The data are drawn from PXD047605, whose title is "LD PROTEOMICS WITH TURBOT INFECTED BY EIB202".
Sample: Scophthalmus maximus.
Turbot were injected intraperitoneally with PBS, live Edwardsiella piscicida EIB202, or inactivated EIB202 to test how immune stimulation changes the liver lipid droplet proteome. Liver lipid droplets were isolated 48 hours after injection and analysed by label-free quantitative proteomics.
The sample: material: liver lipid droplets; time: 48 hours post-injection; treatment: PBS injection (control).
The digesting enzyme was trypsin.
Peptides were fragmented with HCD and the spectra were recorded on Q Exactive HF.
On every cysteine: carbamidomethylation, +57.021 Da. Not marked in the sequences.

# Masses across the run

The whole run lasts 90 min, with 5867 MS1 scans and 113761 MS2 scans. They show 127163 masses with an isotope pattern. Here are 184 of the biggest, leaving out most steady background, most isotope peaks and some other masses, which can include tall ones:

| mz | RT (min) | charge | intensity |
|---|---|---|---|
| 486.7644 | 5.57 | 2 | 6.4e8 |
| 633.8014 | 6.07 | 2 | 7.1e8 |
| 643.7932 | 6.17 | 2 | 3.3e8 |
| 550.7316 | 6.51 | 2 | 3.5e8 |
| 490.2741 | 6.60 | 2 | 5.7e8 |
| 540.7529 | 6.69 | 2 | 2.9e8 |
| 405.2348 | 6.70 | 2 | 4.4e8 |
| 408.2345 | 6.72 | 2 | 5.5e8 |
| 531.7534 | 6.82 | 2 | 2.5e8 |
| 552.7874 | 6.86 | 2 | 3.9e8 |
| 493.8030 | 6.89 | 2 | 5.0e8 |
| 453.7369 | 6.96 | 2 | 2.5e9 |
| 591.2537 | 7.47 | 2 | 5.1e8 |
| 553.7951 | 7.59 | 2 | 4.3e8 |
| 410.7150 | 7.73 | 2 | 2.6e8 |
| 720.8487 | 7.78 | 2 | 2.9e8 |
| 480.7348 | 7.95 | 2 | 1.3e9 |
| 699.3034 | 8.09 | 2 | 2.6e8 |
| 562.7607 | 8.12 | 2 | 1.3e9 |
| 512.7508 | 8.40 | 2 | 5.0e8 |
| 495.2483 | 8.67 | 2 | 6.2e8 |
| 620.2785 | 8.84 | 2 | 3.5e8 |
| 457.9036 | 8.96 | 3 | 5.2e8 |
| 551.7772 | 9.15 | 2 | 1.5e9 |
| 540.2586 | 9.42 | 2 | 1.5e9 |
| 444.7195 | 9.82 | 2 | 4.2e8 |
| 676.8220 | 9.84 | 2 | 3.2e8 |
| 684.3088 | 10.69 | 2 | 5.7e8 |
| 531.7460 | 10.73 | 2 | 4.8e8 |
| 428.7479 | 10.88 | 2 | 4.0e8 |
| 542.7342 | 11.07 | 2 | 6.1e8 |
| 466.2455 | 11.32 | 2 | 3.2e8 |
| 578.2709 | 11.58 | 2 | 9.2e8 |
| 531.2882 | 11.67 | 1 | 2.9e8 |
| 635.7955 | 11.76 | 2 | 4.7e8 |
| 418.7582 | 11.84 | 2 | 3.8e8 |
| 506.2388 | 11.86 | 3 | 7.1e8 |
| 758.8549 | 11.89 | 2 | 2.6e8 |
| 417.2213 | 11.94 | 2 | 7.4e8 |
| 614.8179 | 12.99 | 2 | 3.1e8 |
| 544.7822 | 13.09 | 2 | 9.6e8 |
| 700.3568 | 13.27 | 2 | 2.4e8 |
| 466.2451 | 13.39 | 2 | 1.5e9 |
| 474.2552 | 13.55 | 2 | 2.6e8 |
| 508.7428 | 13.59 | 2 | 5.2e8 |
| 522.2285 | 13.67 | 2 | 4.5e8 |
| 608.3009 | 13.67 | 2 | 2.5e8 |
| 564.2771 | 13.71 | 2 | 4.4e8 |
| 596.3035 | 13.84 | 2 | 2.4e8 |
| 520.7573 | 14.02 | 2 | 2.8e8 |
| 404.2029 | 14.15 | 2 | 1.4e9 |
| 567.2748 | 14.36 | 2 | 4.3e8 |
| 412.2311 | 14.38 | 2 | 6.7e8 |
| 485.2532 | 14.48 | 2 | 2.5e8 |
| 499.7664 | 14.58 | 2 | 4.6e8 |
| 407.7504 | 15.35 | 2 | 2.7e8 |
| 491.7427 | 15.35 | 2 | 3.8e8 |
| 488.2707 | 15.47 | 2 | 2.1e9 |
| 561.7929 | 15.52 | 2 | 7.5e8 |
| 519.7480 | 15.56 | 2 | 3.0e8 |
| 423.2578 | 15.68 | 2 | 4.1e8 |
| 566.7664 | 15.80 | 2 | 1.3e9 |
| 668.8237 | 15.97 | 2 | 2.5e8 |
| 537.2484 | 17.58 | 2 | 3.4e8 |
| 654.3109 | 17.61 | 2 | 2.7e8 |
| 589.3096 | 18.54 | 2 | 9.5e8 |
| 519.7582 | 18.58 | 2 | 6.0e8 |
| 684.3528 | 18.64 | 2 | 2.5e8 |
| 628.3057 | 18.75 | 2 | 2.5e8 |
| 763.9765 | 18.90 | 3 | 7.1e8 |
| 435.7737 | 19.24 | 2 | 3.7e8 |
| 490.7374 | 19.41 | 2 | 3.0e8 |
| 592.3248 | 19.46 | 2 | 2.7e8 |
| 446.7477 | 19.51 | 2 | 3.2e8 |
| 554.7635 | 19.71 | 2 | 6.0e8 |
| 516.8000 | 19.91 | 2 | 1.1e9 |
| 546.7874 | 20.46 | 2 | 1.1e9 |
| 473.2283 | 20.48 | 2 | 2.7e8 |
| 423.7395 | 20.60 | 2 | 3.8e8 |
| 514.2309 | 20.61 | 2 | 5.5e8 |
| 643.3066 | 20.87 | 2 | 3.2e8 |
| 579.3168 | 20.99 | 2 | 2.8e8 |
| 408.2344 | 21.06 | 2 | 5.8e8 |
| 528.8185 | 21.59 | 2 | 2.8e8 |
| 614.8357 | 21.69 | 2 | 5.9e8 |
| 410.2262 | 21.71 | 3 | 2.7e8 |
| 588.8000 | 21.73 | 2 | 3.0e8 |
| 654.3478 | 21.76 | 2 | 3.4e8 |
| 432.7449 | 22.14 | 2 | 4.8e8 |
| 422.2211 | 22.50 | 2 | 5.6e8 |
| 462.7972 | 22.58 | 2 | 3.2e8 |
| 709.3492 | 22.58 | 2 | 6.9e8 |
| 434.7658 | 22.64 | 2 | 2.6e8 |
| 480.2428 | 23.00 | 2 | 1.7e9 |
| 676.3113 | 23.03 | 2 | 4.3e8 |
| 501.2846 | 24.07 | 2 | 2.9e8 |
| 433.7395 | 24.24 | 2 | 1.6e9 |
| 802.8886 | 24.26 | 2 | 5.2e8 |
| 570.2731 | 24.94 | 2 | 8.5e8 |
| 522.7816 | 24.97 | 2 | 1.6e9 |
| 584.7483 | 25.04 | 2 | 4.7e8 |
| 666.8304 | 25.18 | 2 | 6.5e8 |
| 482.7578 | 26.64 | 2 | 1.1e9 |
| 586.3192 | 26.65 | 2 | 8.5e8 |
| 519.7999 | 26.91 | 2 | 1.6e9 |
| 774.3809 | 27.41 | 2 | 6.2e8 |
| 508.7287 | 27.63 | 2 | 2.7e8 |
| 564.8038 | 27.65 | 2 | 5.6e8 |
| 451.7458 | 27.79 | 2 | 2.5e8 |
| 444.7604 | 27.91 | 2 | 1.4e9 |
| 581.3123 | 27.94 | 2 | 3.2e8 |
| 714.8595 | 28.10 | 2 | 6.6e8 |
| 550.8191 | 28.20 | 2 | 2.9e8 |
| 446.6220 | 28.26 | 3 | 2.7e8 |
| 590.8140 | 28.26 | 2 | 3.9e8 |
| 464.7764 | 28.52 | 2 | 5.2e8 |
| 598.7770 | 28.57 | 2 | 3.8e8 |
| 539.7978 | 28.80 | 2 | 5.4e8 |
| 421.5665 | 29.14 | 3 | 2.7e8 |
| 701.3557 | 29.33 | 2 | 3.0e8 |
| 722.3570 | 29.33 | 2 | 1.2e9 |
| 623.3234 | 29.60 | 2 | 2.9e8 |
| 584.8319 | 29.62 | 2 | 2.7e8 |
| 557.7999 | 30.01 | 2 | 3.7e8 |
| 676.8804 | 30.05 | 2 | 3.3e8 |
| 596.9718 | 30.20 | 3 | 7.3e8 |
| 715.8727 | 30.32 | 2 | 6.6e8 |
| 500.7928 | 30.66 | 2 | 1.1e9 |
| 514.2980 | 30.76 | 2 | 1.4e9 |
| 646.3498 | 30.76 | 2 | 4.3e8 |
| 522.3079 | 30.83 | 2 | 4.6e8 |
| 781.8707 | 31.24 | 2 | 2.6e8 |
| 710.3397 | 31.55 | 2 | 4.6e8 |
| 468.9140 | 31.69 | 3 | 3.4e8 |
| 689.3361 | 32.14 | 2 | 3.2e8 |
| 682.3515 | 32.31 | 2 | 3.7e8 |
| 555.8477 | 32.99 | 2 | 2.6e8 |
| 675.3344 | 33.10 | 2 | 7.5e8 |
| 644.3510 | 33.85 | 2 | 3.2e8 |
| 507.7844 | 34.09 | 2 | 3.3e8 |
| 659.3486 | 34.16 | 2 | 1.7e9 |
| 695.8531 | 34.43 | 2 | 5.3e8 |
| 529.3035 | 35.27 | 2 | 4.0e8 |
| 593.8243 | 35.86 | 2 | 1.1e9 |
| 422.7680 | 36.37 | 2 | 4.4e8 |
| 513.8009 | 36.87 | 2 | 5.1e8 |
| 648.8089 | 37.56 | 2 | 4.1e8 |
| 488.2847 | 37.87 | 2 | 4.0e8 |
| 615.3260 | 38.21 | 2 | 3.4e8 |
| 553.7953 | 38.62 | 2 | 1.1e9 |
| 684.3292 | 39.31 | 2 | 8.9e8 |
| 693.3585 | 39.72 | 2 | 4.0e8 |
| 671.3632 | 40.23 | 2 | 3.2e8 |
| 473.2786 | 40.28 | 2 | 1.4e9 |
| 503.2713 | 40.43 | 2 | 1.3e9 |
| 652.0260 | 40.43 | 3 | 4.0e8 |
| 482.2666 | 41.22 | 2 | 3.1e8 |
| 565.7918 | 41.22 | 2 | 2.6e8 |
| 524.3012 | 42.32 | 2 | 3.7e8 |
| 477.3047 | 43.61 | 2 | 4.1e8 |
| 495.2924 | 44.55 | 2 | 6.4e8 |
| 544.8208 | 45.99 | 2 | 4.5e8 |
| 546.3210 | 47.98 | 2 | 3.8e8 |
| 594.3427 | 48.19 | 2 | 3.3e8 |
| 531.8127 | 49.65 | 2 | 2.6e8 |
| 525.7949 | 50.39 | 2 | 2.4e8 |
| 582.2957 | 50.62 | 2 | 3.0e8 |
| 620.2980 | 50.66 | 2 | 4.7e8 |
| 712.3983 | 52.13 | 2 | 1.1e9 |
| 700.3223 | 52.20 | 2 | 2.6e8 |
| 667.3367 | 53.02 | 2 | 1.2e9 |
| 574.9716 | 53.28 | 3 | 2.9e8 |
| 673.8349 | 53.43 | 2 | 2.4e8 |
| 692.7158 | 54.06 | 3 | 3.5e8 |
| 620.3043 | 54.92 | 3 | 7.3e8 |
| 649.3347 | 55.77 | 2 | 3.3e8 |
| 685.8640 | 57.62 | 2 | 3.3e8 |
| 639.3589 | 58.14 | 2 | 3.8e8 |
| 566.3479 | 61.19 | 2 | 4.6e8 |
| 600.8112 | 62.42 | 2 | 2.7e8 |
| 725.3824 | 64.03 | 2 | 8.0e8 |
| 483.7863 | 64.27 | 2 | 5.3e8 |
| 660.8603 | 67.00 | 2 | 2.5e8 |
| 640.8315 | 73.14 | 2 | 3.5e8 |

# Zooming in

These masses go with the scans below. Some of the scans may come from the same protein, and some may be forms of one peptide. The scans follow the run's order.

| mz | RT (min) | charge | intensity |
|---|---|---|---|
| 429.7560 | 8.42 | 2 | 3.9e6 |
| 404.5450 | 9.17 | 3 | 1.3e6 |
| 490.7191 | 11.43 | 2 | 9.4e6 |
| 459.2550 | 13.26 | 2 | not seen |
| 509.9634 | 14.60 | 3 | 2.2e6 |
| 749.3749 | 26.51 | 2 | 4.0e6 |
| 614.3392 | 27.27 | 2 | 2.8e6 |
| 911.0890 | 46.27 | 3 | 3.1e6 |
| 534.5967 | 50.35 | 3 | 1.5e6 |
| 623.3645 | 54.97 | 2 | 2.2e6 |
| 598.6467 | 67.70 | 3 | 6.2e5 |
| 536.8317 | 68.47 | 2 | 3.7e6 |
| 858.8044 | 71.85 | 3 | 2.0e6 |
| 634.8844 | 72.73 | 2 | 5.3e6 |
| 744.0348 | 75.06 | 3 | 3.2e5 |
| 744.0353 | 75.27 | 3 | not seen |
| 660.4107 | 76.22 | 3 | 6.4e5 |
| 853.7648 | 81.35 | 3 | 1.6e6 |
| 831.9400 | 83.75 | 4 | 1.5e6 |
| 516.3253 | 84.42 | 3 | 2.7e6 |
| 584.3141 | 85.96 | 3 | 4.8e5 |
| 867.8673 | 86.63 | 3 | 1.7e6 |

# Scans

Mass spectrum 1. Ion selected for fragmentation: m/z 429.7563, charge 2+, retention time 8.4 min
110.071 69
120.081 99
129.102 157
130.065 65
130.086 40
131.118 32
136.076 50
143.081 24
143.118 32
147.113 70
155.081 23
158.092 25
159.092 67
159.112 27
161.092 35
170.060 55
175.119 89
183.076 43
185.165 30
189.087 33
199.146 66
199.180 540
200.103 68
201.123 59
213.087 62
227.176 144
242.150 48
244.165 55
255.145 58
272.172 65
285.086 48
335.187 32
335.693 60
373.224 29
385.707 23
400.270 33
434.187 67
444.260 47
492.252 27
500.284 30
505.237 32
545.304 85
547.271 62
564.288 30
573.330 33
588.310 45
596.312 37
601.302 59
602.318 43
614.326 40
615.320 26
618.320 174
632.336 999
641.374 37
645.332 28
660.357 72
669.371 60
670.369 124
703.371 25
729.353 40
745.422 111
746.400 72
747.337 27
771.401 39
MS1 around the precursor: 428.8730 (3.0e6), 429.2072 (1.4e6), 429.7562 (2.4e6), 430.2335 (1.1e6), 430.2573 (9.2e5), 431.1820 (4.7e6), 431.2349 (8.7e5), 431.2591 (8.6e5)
Leading candidate: IISTATPR 99%
What each peak is: 158.092 (y1-NH3), 161.092 (int ST-CO), 175.119 (y1), 189.087 (int ST), 199.180 (a2), 201.123 (int IS), 227.176 (b2), 255.145 (y2-NH3), 272.172 (y2), 444.260 (y4), 545.304 (y5), 614.326 (y6-H2O), 632.336 (y6), 745.422 (y7)

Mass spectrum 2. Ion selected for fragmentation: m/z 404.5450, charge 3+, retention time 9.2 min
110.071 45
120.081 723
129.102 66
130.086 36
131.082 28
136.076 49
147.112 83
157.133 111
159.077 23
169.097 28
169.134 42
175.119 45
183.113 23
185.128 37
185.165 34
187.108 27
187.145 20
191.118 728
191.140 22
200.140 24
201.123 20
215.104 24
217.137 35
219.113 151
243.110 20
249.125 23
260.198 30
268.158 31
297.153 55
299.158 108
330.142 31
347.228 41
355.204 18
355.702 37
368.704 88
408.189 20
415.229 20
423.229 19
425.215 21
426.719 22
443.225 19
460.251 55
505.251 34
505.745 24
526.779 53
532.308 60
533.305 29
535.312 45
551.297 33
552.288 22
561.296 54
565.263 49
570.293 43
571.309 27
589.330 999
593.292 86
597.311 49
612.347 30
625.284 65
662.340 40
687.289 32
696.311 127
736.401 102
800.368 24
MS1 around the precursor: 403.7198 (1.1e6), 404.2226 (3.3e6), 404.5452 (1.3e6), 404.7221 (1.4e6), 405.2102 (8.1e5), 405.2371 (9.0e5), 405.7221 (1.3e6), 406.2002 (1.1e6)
Leading candidate: ALQVINEHCK 35%; else another sequence or form 65%
What each peak is: 110.071 (immonium H), 129.102 (y1-H2O), 130.086 (y1-NH3), 147.112 (y1), 157.133 (a2), 185.128 (b2), 505.251 (y8-H2O++), 505.745 (y8-NH3++), 687.289 (y5), 800.368 (y6)
Likely co-fragmented peptide: AFGGQSLK, charge 2, m/z 404.22; its peaks: 219.113 (b2), 260.198 (y2), 347.228 (y3), 532.308 (y5), 589.330 (y6), 736.401 (y7)

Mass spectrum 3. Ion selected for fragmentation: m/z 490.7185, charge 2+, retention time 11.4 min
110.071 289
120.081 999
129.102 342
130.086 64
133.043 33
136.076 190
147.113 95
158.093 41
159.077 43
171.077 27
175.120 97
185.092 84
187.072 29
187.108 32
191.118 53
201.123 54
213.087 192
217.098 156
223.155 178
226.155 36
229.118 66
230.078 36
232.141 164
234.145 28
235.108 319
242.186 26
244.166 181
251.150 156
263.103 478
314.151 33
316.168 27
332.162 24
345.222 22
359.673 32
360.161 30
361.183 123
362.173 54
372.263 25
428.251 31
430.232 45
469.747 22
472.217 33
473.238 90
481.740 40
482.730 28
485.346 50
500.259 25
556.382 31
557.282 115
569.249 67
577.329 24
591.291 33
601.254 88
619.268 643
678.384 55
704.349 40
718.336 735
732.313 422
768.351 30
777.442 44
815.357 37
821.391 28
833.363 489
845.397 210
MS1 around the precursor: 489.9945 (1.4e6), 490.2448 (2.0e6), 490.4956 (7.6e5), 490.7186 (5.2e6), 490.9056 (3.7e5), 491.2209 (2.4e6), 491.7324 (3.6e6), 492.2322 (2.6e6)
Leading candidate: FDVEEEGR 99%
What each peak is: 120.081 (immonium F), 158.093 (y1-NH3), 159.077 (int EG-CO), 175.120 (y1), 187.072 (int EG), 201.123 (int VE-CO), 229.118 (int VE), 232.141 (y2), 235.108 (a2), 263.103 (b2), 359.673 (y6++), 361.183 (y3), 362.173 (b3), 472.217 (y4-H2O), 601.254 (y5-H2O), 619.268 (y5), 718.336 (y6), 815.357 (y7-H2O), 833.363 (y7)

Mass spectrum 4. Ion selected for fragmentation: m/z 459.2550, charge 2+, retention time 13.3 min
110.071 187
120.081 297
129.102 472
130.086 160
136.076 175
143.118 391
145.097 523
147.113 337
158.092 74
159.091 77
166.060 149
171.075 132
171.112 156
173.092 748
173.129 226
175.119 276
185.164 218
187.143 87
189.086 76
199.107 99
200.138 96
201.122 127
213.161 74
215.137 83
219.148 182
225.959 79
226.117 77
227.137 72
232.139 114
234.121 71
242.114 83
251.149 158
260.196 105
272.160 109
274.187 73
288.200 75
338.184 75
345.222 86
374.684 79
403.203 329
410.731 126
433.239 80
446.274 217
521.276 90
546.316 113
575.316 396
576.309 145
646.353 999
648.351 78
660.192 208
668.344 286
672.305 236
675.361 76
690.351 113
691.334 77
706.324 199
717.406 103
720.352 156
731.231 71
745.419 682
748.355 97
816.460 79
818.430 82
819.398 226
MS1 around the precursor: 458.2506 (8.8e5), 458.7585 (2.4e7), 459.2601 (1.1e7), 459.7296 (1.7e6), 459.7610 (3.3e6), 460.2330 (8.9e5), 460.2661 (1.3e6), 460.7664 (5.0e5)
Leading candidate: TAVAEALSR 99%
What each peak is: 145.097 (a2), 158.092 (y1-NH3), 173.092 (b2), 175.119 (y1), 272.160 (b3), 446.274 (y4), 575.316 (y5), 646.353 (y6), 745.419 (y7), 816.460 (y8)

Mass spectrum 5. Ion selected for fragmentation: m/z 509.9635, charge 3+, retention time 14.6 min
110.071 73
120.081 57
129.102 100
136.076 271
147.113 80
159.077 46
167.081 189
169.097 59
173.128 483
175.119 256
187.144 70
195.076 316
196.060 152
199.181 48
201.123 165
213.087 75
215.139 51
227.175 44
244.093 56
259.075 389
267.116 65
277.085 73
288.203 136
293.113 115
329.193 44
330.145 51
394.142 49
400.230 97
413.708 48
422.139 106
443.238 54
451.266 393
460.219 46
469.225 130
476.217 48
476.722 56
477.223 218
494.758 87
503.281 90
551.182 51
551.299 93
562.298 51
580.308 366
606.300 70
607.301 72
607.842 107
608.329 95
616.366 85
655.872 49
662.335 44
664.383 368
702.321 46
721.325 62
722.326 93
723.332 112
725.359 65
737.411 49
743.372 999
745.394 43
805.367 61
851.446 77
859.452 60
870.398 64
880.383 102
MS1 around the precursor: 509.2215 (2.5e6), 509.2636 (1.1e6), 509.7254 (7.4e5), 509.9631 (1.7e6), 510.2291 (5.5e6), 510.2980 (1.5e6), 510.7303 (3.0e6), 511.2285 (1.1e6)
Leading candidate: TVLLLHNHTVPQR 99%
What each peak is: 110.071 (immonium H), 173.128 (a2), 175.119 (y1), 201.123 (b2), 400.230 (y3), 494.758 (y8++), 551.299 (y9++), 607.842 (y10++), 655.872 (y11-NH3++), 664.383 (y11++), 737.411 (y6), 851.446 (y7)

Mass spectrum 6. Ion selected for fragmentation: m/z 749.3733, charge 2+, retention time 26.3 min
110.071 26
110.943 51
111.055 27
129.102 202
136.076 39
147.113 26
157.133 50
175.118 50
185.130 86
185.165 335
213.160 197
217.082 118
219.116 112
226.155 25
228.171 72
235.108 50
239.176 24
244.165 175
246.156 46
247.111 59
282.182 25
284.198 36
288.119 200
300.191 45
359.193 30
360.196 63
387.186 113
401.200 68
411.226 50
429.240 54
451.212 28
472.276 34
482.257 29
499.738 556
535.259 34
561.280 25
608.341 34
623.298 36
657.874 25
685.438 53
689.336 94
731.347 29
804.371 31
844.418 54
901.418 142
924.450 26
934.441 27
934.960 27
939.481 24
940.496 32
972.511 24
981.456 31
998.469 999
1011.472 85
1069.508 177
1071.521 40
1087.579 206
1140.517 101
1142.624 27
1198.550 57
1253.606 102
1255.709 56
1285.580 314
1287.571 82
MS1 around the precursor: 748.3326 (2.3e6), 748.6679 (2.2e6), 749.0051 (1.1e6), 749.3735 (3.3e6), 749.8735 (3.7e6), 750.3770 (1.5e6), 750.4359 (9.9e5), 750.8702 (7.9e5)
Leading candidate: VISEAPPDQWEAR 99%
What each peak is: 175.118 (y1), 185.165 (a2), 213.160 (b2), 217.082 (int SE), 246.156 (y2), 282.182 (b3-H2O), 288.119 (int SEA), 300.191 (b3), 411.226 (b4-H2O), 451.212 (y7++), 482.257 (b5-H2O), 499.738 (y8++), 535.259 (y9++), 561.280 (y4), 689.336 (y5), 804.371 (y6), 901.418 (y7), 998.469 (y8), 1069.508 (y9), 1198.550 (y10), 1285.580 (y11)

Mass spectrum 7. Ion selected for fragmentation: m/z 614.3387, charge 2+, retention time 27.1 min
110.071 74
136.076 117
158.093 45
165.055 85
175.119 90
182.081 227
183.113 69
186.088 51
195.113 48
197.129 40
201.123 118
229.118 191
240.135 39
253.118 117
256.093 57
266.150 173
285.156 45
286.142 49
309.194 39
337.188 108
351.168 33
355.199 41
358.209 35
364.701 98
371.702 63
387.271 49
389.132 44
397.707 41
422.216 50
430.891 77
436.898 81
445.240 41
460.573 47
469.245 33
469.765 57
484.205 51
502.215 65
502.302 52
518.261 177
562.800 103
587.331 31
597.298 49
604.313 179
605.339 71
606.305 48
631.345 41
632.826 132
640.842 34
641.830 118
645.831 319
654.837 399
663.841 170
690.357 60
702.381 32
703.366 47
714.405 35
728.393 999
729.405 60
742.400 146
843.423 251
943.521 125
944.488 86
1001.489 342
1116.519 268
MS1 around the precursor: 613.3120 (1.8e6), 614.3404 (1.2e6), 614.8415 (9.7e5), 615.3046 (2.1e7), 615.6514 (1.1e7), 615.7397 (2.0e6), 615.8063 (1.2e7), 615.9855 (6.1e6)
Leading candidate: NAVGALSGLSPNK 90%
What each peak is: 158.093 (a2), 186.088 (b2), 285.156 (b3), 358.209 (y3), 445.240 (y4), 605.339 (precursor-H2O++), 702.381 (y7), 943.521 (y10)

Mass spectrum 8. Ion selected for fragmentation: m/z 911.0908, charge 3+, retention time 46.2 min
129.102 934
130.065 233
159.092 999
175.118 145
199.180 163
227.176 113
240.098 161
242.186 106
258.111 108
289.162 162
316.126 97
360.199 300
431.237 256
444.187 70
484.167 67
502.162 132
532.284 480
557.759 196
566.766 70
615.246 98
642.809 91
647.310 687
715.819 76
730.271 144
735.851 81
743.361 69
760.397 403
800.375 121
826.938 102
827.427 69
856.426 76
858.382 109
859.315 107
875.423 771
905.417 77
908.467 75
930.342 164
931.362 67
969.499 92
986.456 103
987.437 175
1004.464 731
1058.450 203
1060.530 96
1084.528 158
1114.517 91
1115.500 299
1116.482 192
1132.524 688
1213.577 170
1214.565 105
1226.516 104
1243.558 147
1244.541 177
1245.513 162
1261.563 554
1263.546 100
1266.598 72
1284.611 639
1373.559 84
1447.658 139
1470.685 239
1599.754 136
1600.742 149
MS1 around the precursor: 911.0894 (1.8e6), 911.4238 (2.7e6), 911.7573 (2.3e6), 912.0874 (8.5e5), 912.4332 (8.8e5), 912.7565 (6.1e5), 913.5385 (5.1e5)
Leading candidate: LLKPECDLDEAWEQEDLDTAANR 99%
What each peak is: 159.092 (immonium W), 175.118 (y1), 199.180 (a2), 227.176 (b2), 242.186 (int LK), 289.162 (y2), 360.199 (y3), 431.237 (y4), 444.187 (int WEQ), 502.162 (int PECD), 532.284 (y5), 557.759 (y10-H2O++), 566.766 (y10++), 615.246 (int PECDL), 642.809 (b11++), 647.310 (y6), 715.819 (y12-NH3++), 730.271 (int PECDLD), 735.851 (b12++), 743.361 (y7-NH3), 760.397 (y7), 800.375 (b13++), 856.426 (b7), 875.423 (y8), 905.417 (precursor-NH3+++), 969.499 (b8), 986.456 (y9-H2O), 987.437 (y9-NH3), 1004.464 (y9), 1084.528 (b9), 1114.517 (y10-H2O), 1115.500 (y10-NH3), 1132.524 (y10), 1213.577 (b10), 1243.558 (y11-H2O), 1244.541 (y11-NH3), 1261.563 (y11), 1266.598 (b11-H2O), 1284.611 (b11), 1447.658 (y12), 1470.685 (b12), 1599.754 (b13)

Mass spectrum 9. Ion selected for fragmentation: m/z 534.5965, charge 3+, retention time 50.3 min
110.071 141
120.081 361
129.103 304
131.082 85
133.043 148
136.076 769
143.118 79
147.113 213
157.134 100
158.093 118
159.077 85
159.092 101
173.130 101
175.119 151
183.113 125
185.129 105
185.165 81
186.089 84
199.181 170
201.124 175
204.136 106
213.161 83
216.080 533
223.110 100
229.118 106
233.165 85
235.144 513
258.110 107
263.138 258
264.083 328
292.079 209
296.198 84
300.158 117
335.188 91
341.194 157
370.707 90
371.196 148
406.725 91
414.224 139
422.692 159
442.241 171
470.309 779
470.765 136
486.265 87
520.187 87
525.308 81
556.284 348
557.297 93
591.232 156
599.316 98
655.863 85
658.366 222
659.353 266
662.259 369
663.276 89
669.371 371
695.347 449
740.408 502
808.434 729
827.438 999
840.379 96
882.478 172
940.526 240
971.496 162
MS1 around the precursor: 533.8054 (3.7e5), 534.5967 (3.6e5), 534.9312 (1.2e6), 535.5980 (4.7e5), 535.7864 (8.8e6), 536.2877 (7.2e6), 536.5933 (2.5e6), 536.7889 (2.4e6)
Leading candidate: CMLDAALSALNTHGK 99%
What each peak is: 110.071 (immonium H), 129.103 (y1-H2O), 133.043 (a1), 147.113 (y1), 204.136 (y2), 258.110 (int DAA), 264.083 (a2), 292.079 (b2), 300.158 (int LDA), 335.188 (y6++), 341.194 (y3), 370.707 (y7++), 371.196 (int LDAA), 414.224 (y8++), 442.241 (y4), 470.765 (y9++), 520.187 (b4), 556.284 (y5), 591.232 (b5), 599.316 (y12++), 655.863 (y13++), 662.259 (b6), 669.371 (y6), 740.408 (y7), 827.438 (y8), 940.526 (y9)

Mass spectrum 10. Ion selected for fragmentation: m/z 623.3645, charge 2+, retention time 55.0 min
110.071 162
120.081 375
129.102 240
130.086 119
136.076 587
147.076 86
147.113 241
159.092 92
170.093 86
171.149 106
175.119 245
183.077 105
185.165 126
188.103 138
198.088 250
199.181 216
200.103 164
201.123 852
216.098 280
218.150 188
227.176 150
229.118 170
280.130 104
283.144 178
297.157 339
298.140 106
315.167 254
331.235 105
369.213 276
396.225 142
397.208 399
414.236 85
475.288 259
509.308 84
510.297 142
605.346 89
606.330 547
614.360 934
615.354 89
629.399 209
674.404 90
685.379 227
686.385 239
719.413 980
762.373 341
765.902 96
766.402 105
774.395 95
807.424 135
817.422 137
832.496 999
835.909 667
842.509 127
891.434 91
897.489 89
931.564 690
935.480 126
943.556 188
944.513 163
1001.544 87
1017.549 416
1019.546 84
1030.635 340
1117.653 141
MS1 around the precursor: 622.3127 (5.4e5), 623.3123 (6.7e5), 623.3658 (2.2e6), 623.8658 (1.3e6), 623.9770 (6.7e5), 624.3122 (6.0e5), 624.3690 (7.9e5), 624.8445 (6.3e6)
Leading candidate: QSVVILMGSLAK 99%
What each peak is: 129.102 (y1-H2O), 130.086 (y1-NH3), 147.113 (y1), 188.103 (a2), 198.088 (b2-H2O), 199.181 (int IL-CO), 201.123 (y2-NH3), 216.098 (b2), 218.150 (y2), 227.176 (int IL), 297.157 (b3-H2O), 298.140 (b3-NH3), 315.167 (b3), 331.235 (y3), 396.225 (b4-H2O), 397.208 (b4-NH3), 414.236 (b4), 475.288 (y5), 509.308 (b5-H2O), 510.297 (b5-NH3), 606.330 (y6), 614.360 (precursor-H2O++), 719.413 (y7), 832.496 (y8), 897.489 (b9-H2O), 931.564 (y9), 1030.635 (y10)

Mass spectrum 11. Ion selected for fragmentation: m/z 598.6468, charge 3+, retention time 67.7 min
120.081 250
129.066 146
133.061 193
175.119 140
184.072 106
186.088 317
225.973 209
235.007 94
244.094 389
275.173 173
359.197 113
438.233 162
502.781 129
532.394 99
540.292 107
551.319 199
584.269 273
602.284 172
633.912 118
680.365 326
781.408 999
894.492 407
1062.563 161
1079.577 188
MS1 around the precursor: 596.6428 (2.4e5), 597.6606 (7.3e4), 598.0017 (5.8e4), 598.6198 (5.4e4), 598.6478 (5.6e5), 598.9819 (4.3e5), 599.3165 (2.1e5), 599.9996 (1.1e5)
Leading candidate: DQSATVLGQLTELYQK 99%
What each peak is: 186.088 (int GQ), 244.094 (b2), 275.173 (y2), 438.233 (y3), 502.781 (y8-H2O++), 540.292 (y9++), 551.319 (y4), 584.269 (b6-H2O), 602.284 (b6), 680.365 (y5), 781.408 (y6), 894.492 (y7), 1062.563 (y9-NH3), 1079.577 (y9)

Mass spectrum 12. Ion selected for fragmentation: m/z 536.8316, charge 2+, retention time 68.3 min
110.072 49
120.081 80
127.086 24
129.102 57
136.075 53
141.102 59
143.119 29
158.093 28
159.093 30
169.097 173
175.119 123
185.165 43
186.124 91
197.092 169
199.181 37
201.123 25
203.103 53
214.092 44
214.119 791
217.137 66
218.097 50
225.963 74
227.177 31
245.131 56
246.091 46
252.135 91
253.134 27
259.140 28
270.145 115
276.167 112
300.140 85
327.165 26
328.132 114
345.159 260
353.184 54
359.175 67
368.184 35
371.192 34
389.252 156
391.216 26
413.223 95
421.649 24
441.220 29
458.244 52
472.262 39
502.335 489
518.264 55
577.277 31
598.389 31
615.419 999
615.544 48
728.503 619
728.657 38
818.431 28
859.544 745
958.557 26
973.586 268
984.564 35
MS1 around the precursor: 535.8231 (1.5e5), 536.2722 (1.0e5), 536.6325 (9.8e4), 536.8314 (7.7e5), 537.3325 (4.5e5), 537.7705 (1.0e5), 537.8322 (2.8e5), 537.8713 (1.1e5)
Leading candidate: VNMLLLLTR 99%
What each peak is: 158.093 (y1-NH3), 175.119 (y1), 186.124 (a2), 197.092 (b2-NH3), 199.181 (int LL-CO), 214.119 (b2), 217.137 (int ML-CO), 218.097 (int NM-CO), 227.177 (int LL), 245.131 (int ML), 246.091 (int NM), 259.140 (y2-NH3), 276.167 (y2), 328.132 (b3-NH3), 345.159 (b3), 359.175 (int NML), 389.252 (y3), 441.220 (b4-NH3), 458.244 (b4), 472.262 (int NMLL), 502.335 (y4), 598.389 (y5-NH3), 615.419 (y5), 728.503 (y6), 859.544 (y7), 973.586 (y8)

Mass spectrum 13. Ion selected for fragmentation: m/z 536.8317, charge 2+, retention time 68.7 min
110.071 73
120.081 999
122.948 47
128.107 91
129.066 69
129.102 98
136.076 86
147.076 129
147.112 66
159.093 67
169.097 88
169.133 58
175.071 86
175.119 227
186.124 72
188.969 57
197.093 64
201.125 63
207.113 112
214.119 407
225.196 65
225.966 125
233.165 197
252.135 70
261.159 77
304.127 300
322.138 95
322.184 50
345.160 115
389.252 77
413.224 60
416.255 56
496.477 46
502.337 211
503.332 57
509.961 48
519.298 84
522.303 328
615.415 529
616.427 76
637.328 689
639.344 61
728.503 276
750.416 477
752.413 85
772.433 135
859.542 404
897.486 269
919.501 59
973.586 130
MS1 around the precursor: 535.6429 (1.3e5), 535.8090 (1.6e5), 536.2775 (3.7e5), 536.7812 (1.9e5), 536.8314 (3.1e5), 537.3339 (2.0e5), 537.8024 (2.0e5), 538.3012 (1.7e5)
Same precursor as scan 12 and at about the same time. Shared peaks include that scan's b3, y1, y3, y4, y5, y6, y7 and y8.
Leading candidate: VNMLLLLTR 99%
What each peak is: 175.119 (y1), 186.124 (a2), 197.093 (b2-NH3), 214.119 (b2), 345.160 (b3), 389.252 (y3), 502.337 (y4), 615.415 (y5), 728.503 (y6), 859.542 (y7), 973.586 (y8)

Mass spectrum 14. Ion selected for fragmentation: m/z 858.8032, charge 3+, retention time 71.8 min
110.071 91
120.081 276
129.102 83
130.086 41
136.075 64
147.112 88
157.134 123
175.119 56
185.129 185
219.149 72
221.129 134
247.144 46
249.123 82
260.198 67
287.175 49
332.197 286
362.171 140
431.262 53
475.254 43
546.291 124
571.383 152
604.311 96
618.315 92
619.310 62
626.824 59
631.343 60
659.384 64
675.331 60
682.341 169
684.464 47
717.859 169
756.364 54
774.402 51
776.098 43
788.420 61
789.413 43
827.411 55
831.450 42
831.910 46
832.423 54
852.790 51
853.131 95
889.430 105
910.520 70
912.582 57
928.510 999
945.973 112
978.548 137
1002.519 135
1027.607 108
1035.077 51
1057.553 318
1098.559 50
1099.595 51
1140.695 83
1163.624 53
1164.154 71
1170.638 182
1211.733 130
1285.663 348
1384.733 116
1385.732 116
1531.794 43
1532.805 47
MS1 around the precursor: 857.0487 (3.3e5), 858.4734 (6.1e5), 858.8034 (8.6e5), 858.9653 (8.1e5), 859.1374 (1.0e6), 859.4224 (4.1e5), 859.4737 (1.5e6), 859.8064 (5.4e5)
Leading candidate: TFEQLHATIGHQALDDILPTLLK 99%
What each peak is: 110.071 (immonium H), 120.081 (immonium F), 129.102 (y1-H2O), 130.086 (y1-NH3), 147.112 (y1), 157.134 (int AL-CO), 185.129 (int AL), 221.129 (a2), 249.123 (b2), 260.198 (y2), 571.383 (y5), 618.315 (b11++), 619.310 (b5), 682.341 (b12++), 684.464 (y6), 717.859 (b13++), 756.364 (b6), 774.402 (b14++), 776.098 (y21+++), 827.411 (b7), 831.910 (b15++), 852.790 (precursor-H2O+++), 853.131 (precursor-NH3+++), 889.430 (b16++), 912.582 (y8), 945.973 (b17++), 978.548 (y18++), 1002.519 (b18++), 1027.607 (y9), 1035.077 (y19++), 1098.559 (b10), 1140.695 (y10), 1163.624 (y21++), 1211.733 (y11)

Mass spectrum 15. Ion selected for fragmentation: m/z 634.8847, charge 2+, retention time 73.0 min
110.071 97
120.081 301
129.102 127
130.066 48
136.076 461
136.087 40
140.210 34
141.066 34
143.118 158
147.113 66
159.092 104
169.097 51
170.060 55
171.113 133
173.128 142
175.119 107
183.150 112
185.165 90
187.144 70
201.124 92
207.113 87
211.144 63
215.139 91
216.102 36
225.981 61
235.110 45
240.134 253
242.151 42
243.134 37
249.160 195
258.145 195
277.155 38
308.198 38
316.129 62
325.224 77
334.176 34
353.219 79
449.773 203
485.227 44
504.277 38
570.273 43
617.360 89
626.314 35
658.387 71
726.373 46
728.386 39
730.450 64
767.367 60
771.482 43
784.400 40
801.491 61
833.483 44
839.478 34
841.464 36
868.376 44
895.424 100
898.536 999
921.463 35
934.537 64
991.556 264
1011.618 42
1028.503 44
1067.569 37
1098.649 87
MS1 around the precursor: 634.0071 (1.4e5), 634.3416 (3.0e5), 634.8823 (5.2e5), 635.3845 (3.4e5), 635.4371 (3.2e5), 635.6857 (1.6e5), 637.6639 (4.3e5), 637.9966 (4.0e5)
Leading candidate: GLSLPALLEVTR 99%
What each peak is: 143.118 (a2), 171.113 (b2), 175.119 (y1), 240.134 (b3-H2O), 258.145 (b3), 353.219 (b4-H2O), 449.773 (y8++), 504.277 (y4), 617.360 (y5), 730.450 (y6), 801.491 (y7), 898.536 (y8), 1011.618 (y9), 1098.649 (y10)

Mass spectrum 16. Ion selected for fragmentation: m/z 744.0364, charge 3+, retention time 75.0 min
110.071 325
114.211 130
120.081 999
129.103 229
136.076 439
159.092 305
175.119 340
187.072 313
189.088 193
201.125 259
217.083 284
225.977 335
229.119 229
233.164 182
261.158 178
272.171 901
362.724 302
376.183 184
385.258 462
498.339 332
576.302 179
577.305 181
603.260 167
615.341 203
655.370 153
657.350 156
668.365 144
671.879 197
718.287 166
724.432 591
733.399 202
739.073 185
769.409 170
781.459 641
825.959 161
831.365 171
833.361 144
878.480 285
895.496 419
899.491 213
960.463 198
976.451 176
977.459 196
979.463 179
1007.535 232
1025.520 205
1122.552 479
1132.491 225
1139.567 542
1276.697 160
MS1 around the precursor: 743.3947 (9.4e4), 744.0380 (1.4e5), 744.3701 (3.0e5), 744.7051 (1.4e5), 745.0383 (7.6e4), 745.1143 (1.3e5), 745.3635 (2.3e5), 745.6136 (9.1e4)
Leading candidate: ADTDLSDIFIDENGPELLPR 99%
What each peak is: 120.081 (immonium F), 175.119 (y1), 187.072 (b2), 189.088 (int DT-CO), 201.125 (int LS), 217.083 (int DT), 229.119 (int DL), 233.164 (int IF-CO), 261.158 (int IF), 272.171 (y2), 362.724 (y6++), 376.183 (int DIF), 385.258 (y3), 498.339 (y4), 603.260 (b6), 718.287 (b7), 724.432 (y6), 781.459 (y7), 831.365 (b8), 878.480 (y8-NH3), 895.496 (y8), 1122.552 (y10-NH3), 1139.567 (y10)

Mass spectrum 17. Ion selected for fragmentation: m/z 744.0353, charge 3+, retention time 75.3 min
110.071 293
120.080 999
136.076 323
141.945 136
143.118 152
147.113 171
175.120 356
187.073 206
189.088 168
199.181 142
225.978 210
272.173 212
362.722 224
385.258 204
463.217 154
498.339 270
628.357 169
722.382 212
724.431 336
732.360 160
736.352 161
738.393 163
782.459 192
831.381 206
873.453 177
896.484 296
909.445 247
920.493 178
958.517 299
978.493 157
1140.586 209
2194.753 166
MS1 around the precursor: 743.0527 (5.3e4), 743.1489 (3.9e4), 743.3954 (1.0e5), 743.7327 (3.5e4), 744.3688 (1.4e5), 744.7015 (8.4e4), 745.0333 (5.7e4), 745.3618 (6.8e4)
The same precursor as scan 16 and at about the same time. Recurring here: scan 16's b2, b8, y1, y2, y3, y4, y6 and y6++.
Leading candidate: ADTDLSDIFIDENGPELLPR 90%
What each peak is: 120.080 (immonium F), 175.120 (y1), 187.073 (b2), 272.173 (y2), 362.722 (y6++), 385.258 (y3), 463.217 (int SDIF), 498.339 (y4), 724.431 (y6), 831.381 (b8)

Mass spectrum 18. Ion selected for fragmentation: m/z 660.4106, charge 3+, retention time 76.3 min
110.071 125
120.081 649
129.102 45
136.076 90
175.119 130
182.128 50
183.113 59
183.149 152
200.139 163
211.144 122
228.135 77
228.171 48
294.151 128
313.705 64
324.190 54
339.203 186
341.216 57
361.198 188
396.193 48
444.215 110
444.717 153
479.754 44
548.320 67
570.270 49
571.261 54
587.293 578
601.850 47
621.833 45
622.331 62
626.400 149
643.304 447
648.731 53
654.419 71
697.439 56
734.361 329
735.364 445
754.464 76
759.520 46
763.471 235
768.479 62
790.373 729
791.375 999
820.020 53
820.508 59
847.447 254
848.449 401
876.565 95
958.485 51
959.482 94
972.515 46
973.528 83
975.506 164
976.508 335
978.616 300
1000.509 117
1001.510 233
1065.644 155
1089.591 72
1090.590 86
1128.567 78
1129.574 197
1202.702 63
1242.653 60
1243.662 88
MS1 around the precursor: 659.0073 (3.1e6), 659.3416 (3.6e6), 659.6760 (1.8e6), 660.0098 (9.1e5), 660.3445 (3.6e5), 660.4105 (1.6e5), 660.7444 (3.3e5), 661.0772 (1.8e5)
Leading candidate: QVLLPLLHSPLAAPLIQR 99%
What each peak is: 110.071 (immonium H), 175.119 (y1), 200.139 (a2), 228.135 (b2), 313.705 (y5++), 324.190 (b3-NH3), 341.216 (b3), 601.850 (y11++), 626.400 (y5), 654.419 (precursor-H2O+++), 697.439 (y6), 754.464 (y14-H2O++), 759.520 (b7-H2O), 763.471 (y14++), 768.479 (y7), 820.020 (y15++), 876.565 (y16++), 978.616 (y9), 1065.644 (y10), 1202.702 (y11)

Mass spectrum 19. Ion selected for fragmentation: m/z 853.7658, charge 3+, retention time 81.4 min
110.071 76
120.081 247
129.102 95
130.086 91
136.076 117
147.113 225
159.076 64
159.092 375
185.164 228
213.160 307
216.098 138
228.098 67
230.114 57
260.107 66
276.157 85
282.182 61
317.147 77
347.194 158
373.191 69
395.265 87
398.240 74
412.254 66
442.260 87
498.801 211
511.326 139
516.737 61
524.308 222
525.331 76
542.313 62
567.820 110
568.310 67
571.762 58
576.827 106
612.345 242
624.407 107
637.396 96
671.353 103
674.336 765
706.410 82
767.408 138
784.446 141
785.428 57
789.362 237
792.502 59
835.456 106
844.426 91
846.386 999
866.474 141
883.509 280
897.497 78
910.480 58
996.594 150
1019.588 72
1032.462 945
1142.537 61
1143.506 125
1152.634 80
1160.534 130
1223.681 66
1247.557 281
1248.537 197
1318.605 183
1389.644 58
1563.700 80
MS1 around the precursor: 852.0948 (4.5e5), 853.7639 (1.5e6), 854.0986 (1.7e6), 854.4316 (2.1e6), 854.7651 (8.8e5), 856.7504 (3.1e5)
Leading candidate: VLLNALCVISSAASQWGDPTEAEK 99%
What each peak is: 129.102 (y1-H2O), 130.086 (y1-NH3), 147.113 (y1), 159.076 (int SA), 159.092 (immonium W), 185.164 (a2), 213.160 (b2), 216.098 (int SQ), 230.114 (int SAA), 260.107 (int CV), 276.157 (y2), 317.147 (int SSAA), 347.194 (y3), 373.191 (int LCV), 412.254 (int LLNA), 511.326 (b5), 516.737 (y9++), 571.762 (y10-H2O++), 624.407 (b6), 674.336 (y6), 767.408 (b7-NH3), 784.446 (b7), 789.362 (y7), 846.386 (y8), 866.474 (b8-NH3), 883.509 (b8), 996.594 (b9), 1032.462 (y9), 1143.506 (y10-NH3), 1152.634 (b11-H2O), 1160.534 (y10), 1223.681 (b12-H2O), 1247.557 (y11), 1318.605 (y12), 1389.644 (y13), 1563.700 (y15)

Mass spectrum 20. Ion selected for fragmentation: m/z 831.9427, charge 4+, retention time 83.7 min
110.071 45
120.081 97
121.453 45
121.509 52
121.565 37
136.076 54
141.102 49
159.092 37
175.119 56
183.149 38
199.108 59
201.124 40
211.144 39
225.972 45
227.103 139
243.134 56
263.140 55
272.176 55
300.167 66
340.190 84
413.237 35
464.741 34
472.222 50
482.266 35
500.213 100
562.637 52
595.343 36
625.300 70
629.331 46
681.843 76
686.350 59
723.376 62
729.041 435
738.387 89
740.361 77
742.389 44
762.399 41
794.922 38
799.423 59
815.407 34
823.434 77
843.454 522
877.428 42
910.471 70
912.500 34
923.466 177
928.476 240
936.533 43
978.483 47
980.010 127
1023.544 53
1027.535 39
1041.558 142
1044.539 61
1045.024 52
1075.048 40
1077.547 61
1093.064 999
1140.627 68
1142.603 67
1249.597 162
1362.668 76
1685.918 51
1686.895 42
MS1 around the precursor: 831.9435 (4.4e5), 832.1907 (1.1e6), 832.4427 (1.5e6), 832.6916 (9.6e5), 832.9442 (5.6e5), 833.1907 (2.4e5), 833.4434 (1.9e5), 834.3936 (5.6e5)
Leading candidate: LWESLGLELVPELCPLLIGDVTHHEEAVR 90%
What each peak is: 110.071 (immonium H), 159.092 (immonium W), 175.119 (y1), 183.149 (int PL-CO), 199.108 (int PE-CO), 201.124 (int SL), 211.144 (int PL), 227.103 (int PE), 243.134 (int LE), 272.176 (a2), 300.167 (b2), 340.190 (int PEL), 413.237 (int LGLE), 562.637 (y15+++), 625.300 (y11++), 629.331 (b5), 681.843 (y12++), 686.350 (b6), 729.041 (y19+++), 738.387 (y13++), 740.361 (y6), 794.922 (y14++), 799.423 (b7), 843.454 (y15++), 877.428 (y7), 910.471 (b8-H2O), 923.466 (y16++), 928.476 (b8), 978.483 (y8), 980.010 (y17++), 1023.544 (b9-H2O), 1041.558 (b9), 1044.539 (y18++), 1077.547 (y9), 1093.064 (y19++), 1140.627 (b10), 1142.603 (y20++), 1249.597 (y11), 1362.668 (y12), 1685.918 (y15)

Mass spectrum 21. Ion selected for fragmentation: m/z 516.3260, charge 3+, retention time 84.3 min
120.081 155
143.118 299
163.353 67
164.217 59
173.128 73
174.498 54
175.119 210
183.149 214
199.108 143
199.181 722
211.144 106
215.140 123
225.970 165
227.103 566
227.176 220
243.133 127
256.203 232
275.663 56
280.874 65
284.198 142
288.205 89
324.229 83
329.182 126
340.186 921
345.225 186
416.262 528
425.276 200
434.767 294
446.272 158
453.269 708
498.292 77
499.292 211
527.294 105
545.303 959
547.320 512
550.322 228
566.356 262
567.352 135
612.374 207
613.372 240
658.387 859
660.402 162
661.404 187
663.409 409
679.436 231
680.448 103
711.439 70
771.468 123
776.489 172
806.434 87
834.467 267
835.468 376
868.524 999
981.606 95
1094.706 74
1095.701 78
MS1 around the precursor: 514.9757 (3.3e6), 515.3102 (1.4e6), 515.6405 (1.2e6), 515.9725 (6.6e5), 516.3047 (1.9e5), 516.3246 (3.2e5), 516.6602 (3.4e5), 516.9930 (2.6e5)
Leading candidate: ILPEIIPILEAGLR 99%
What each peak is: 175.119 (y1), 183.149 (int LP-CO), 199.108 (int PE-CO), 199.181 (a2), 211.144 (int LP), 215.140 (int EI-CO), 227.103 (int PE), 227.176 (b2), 243.133 (int EI), 288.205 (y2), 324.229 (b3), 340.186 (int LPE), 345.225 (y3), 416.262 (y4), 425.276 (a4), 434.767 (y8++), 453.269 (b4), 527.294 (y5-H2O), 545.303 (y5), 550.322 (int PEIIP), 566.356 (b5), 612.374 (y11++), 658.387 (y6), 663.409 (int PEIIPI), 679.436 (b6), 771.468 (y7), 776.489 (b7), 868.524 (y8), 981.606 (y9), 1094.706 (y10), 1095.701 (y10 isotope)

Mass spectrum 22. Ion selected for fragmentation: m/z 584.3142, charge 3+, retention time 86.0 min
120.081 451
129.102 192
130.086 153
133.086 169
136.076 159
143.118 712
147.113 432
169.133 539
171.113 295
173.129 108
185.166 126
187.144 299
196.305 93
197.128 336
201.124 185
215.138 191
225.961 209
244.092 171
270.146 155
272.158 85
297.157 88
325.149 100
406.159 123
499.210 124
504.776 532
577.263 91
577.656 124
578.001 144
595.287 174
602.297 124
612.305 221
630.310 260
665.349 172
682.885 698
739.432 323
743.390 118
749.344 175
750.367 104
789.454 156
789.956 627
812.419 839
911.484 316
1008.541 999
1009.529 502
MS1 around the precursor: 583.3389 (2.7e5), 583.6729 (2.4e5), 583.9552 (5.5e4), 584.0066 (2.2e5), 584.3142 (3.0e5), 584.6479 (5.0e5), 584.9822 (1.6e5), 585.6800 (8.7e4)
Leading candidate: ENVSSLLPVFEEFLK 99%
What each peak is: 120.081 (immonium F), 129.102 (y1-H2O), 130.086 (y1-NH3), 147.113 (y1), 169.133 (int PV-CO), 173.129 (int SL-CO), 197.128 (int PV), 201.124 (int SL), 244.092 (b2), 325.149 (b3-H2O), 406.159 (int FEE), 499.210 (b5-H2O), 504.776 (y8++), 612.305 (b6-H2O), 630.310 (b6), 665.349 (y5), 743.390 (b7), 749.344 (int PVFEEF), 812.419 (y6), 911.484 (y7), 1008.541 (y8)

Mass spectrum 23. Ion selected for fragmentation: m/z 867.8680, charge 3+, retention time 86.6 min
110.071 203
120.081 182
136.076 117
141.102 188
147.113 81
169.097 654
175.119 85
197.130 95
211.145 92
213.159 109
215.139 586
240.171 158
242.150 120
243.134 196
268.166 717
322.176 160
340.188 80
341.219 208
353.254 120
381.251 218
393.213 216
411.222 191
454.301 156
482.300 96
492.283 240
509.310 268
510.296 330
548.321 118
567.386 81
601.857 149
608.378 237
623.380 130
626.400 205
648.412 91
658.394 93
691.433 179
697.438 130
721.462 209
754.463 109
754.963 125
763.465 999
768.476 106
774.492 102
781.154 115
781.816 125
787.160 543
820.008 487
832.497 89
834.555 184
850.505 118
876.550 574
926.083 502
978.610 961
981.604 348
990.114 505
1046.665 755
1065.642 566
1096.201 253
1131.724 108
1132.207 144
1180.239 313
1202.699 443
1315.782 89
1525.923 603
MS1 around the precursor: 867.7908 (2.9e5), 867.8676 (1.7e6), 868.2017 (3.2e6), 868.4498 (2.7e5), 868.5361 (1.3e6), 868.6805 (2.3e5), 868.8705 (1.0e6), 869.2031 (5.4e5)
Relative to scan 18, the neutral mass is about 622.37 Da heavier. The peaks in common include that scan's y7, y9, y10, y11, y11++, y14++, y15++ and y16++. Moved by the same mass: that scan's b2 to 850.505 (b8 here).
Leading candidate: ELPAVLQVLLPLLHSPLAAPLIQR 99%
What each peak is: 110.071 (immonium H), 141.102 (int PA-CO), 169.097 (int PA), 175.119 (y1), 211.145 (int LP), 213.159 (int VL), 215.139 (a2), 242.150 (int LQ), 243.134 (b2), 268.166 (int PAV), 322.176 (b3-H2O), 340.188 (b3), 341.219 (int VLQ), 381.251 (int LPAV), 393.213 (b4-H2O), 411.222 (b4), 454.301 (int LQVL), 482.300 (a5), 492.283 (b5-H2O), 509.310 (int PAVLQ), 510.296 (b5), 548.321 (int PLLHS), 601.857 (y11++), 608.378 (int PAVLQV), 623.380 (b6), 626.400 (y5), 658.394 (y12++), 697.438 (y6), 754.463 (y14-H2O++), 754.963 (y14-H2O++ isotope), 763.465 (y14++), 768.476 (y7), 787.160 (y22+++), 820.008 (y15++), 832.497 (b8-H2O), 850.505 (b8), 876.550 (y16++), 926.083 (y17++), 978.610 (y9), 981.604 (y18-NH3++), 990.114 (y18++), 1046.665 (y19++), 1065.642 (y10), 1096.201 (y20++), 1131.724 (y21++), 1180.239 (y22++), 1202.699 (y11), 1315.782 (y12), 1525.923 (y14)

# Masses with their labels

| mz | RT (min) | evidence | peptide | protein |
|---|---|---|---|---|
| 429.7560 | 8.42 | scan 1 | IISTATPR | Putative translational activator GCN1 (A0A2U9BTD6) |
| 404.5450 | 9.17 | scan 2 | ALQVINEHCK (only a guess) | Putative translational activator GCN1 (A0A2U9BTD6), if the peptide is right |
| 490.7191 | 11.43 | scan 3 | FDVEEEGR | Putative translational activator GCN1 (A0A2U9BTD6) |
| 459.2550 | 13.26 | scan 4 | TAVAEALSR | Putative translational activator GCN1 (A0A2U9BTD6) |
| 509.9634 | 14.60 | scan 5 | TVLLLHNHTVPQR | Putative translational activator GCN1 (A0A2U9BTD6) |
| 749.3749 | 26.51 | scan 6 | VISEAPPDQWEAR | Putative translational activator GCN1 (A0A2U9BTD6) |
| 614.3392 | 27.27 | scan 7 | NAVGALSGLSPNK | Putative translational activator GCN1 (A0A2U9BTD6) |
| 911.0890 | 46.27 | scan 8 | LLKPECDLDEAWEQEDLDTAANR | Putative translational activator GCN1 (A0A2U9BTD6) |
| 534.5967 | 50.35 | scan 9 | CMLDAALSALNTHGK | Putative translational activator GCN1 (A0A2U9BTD6) |
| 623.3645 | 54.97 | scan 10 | QSVVILMGSLAK | Putative translational activator GCN1 (A0A2U9BTD6) |
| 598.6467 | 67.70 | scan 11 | DQSATVLGQLTELYQK | Putative translational activator GCN1 (A0A2U9BTD6) |
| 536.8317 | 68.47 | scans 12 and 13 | VNMLLLLTR | Putative translational activator GCN1 (A0A2U9BTD6) |
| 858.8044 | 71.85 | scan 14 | TFEQLHATIGHQALDDILPTLLK | Putative translational activator GCN1 (A0A2U9BTD6) |
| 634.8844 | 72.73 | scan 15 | GLSLPALLEVTR | Putative translational activator GCN1 (A0A2U9BTD6) |
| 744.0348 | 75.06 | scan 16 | ADTDLSDIFIDENGPELLPR | Putative translational activator GCN1 (A0A2U9BTD6) |
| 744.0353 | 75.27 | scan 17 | ADTDLSDIFIDENGPELLPR | Putative translational activator GCN1 (A0A2U9BTD6) |
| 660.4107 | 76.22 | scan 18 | QVLLPLLHSPLAAPLIQR | Putative translational activator GCN1 (A0A2U9BTD6) |
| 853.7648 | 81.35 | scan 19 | VLLNALCVISSAASQWGDPTEAEK | Putative translational activator GCN1 (A0A2U9BTD6) |
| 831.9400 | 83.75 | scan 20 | LWESLGLELVPELCPLLIGDVTHHEEAVR | Putative translational activator GCN1 (A0A2U9BTD6) |
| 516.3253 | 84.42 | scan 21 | ILPEIIPILEAGLR | Putative translational activator GCN1 (A0A2U9BTD6) |
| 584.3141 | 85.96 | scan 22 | ENVSSLLPVFEEFLK | Putative translational activator GCN1 (A0A2U9BTD6) |
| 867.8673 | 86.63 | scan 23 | ELPAVLQVLLPLLHSPLAAPLIQR | Putative translational activator GCN1 (A0A2U9BTD6) |

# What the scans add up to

- Scans 1, 3, 4, 5, 6, 7, 8, 9, 10, 11, 12, 13, 14, 15, 16, 17, 18, 19, 20, 21, 22 and 23: 20 peptides of Putative translational activator GCN1 (SMAX5B_009537, A0A2U9BTD6). These scans cover residues 642-665, 725-737, 749-760, 876-899, 927-962, 1017-1053, 1133-1140, 1146-1183, 1190-1205, 1220-1232, 1273-1302, 1315-1326, 1958-1971 and 2026-2048 of its 2671 residues. Scan 2 may belong here too.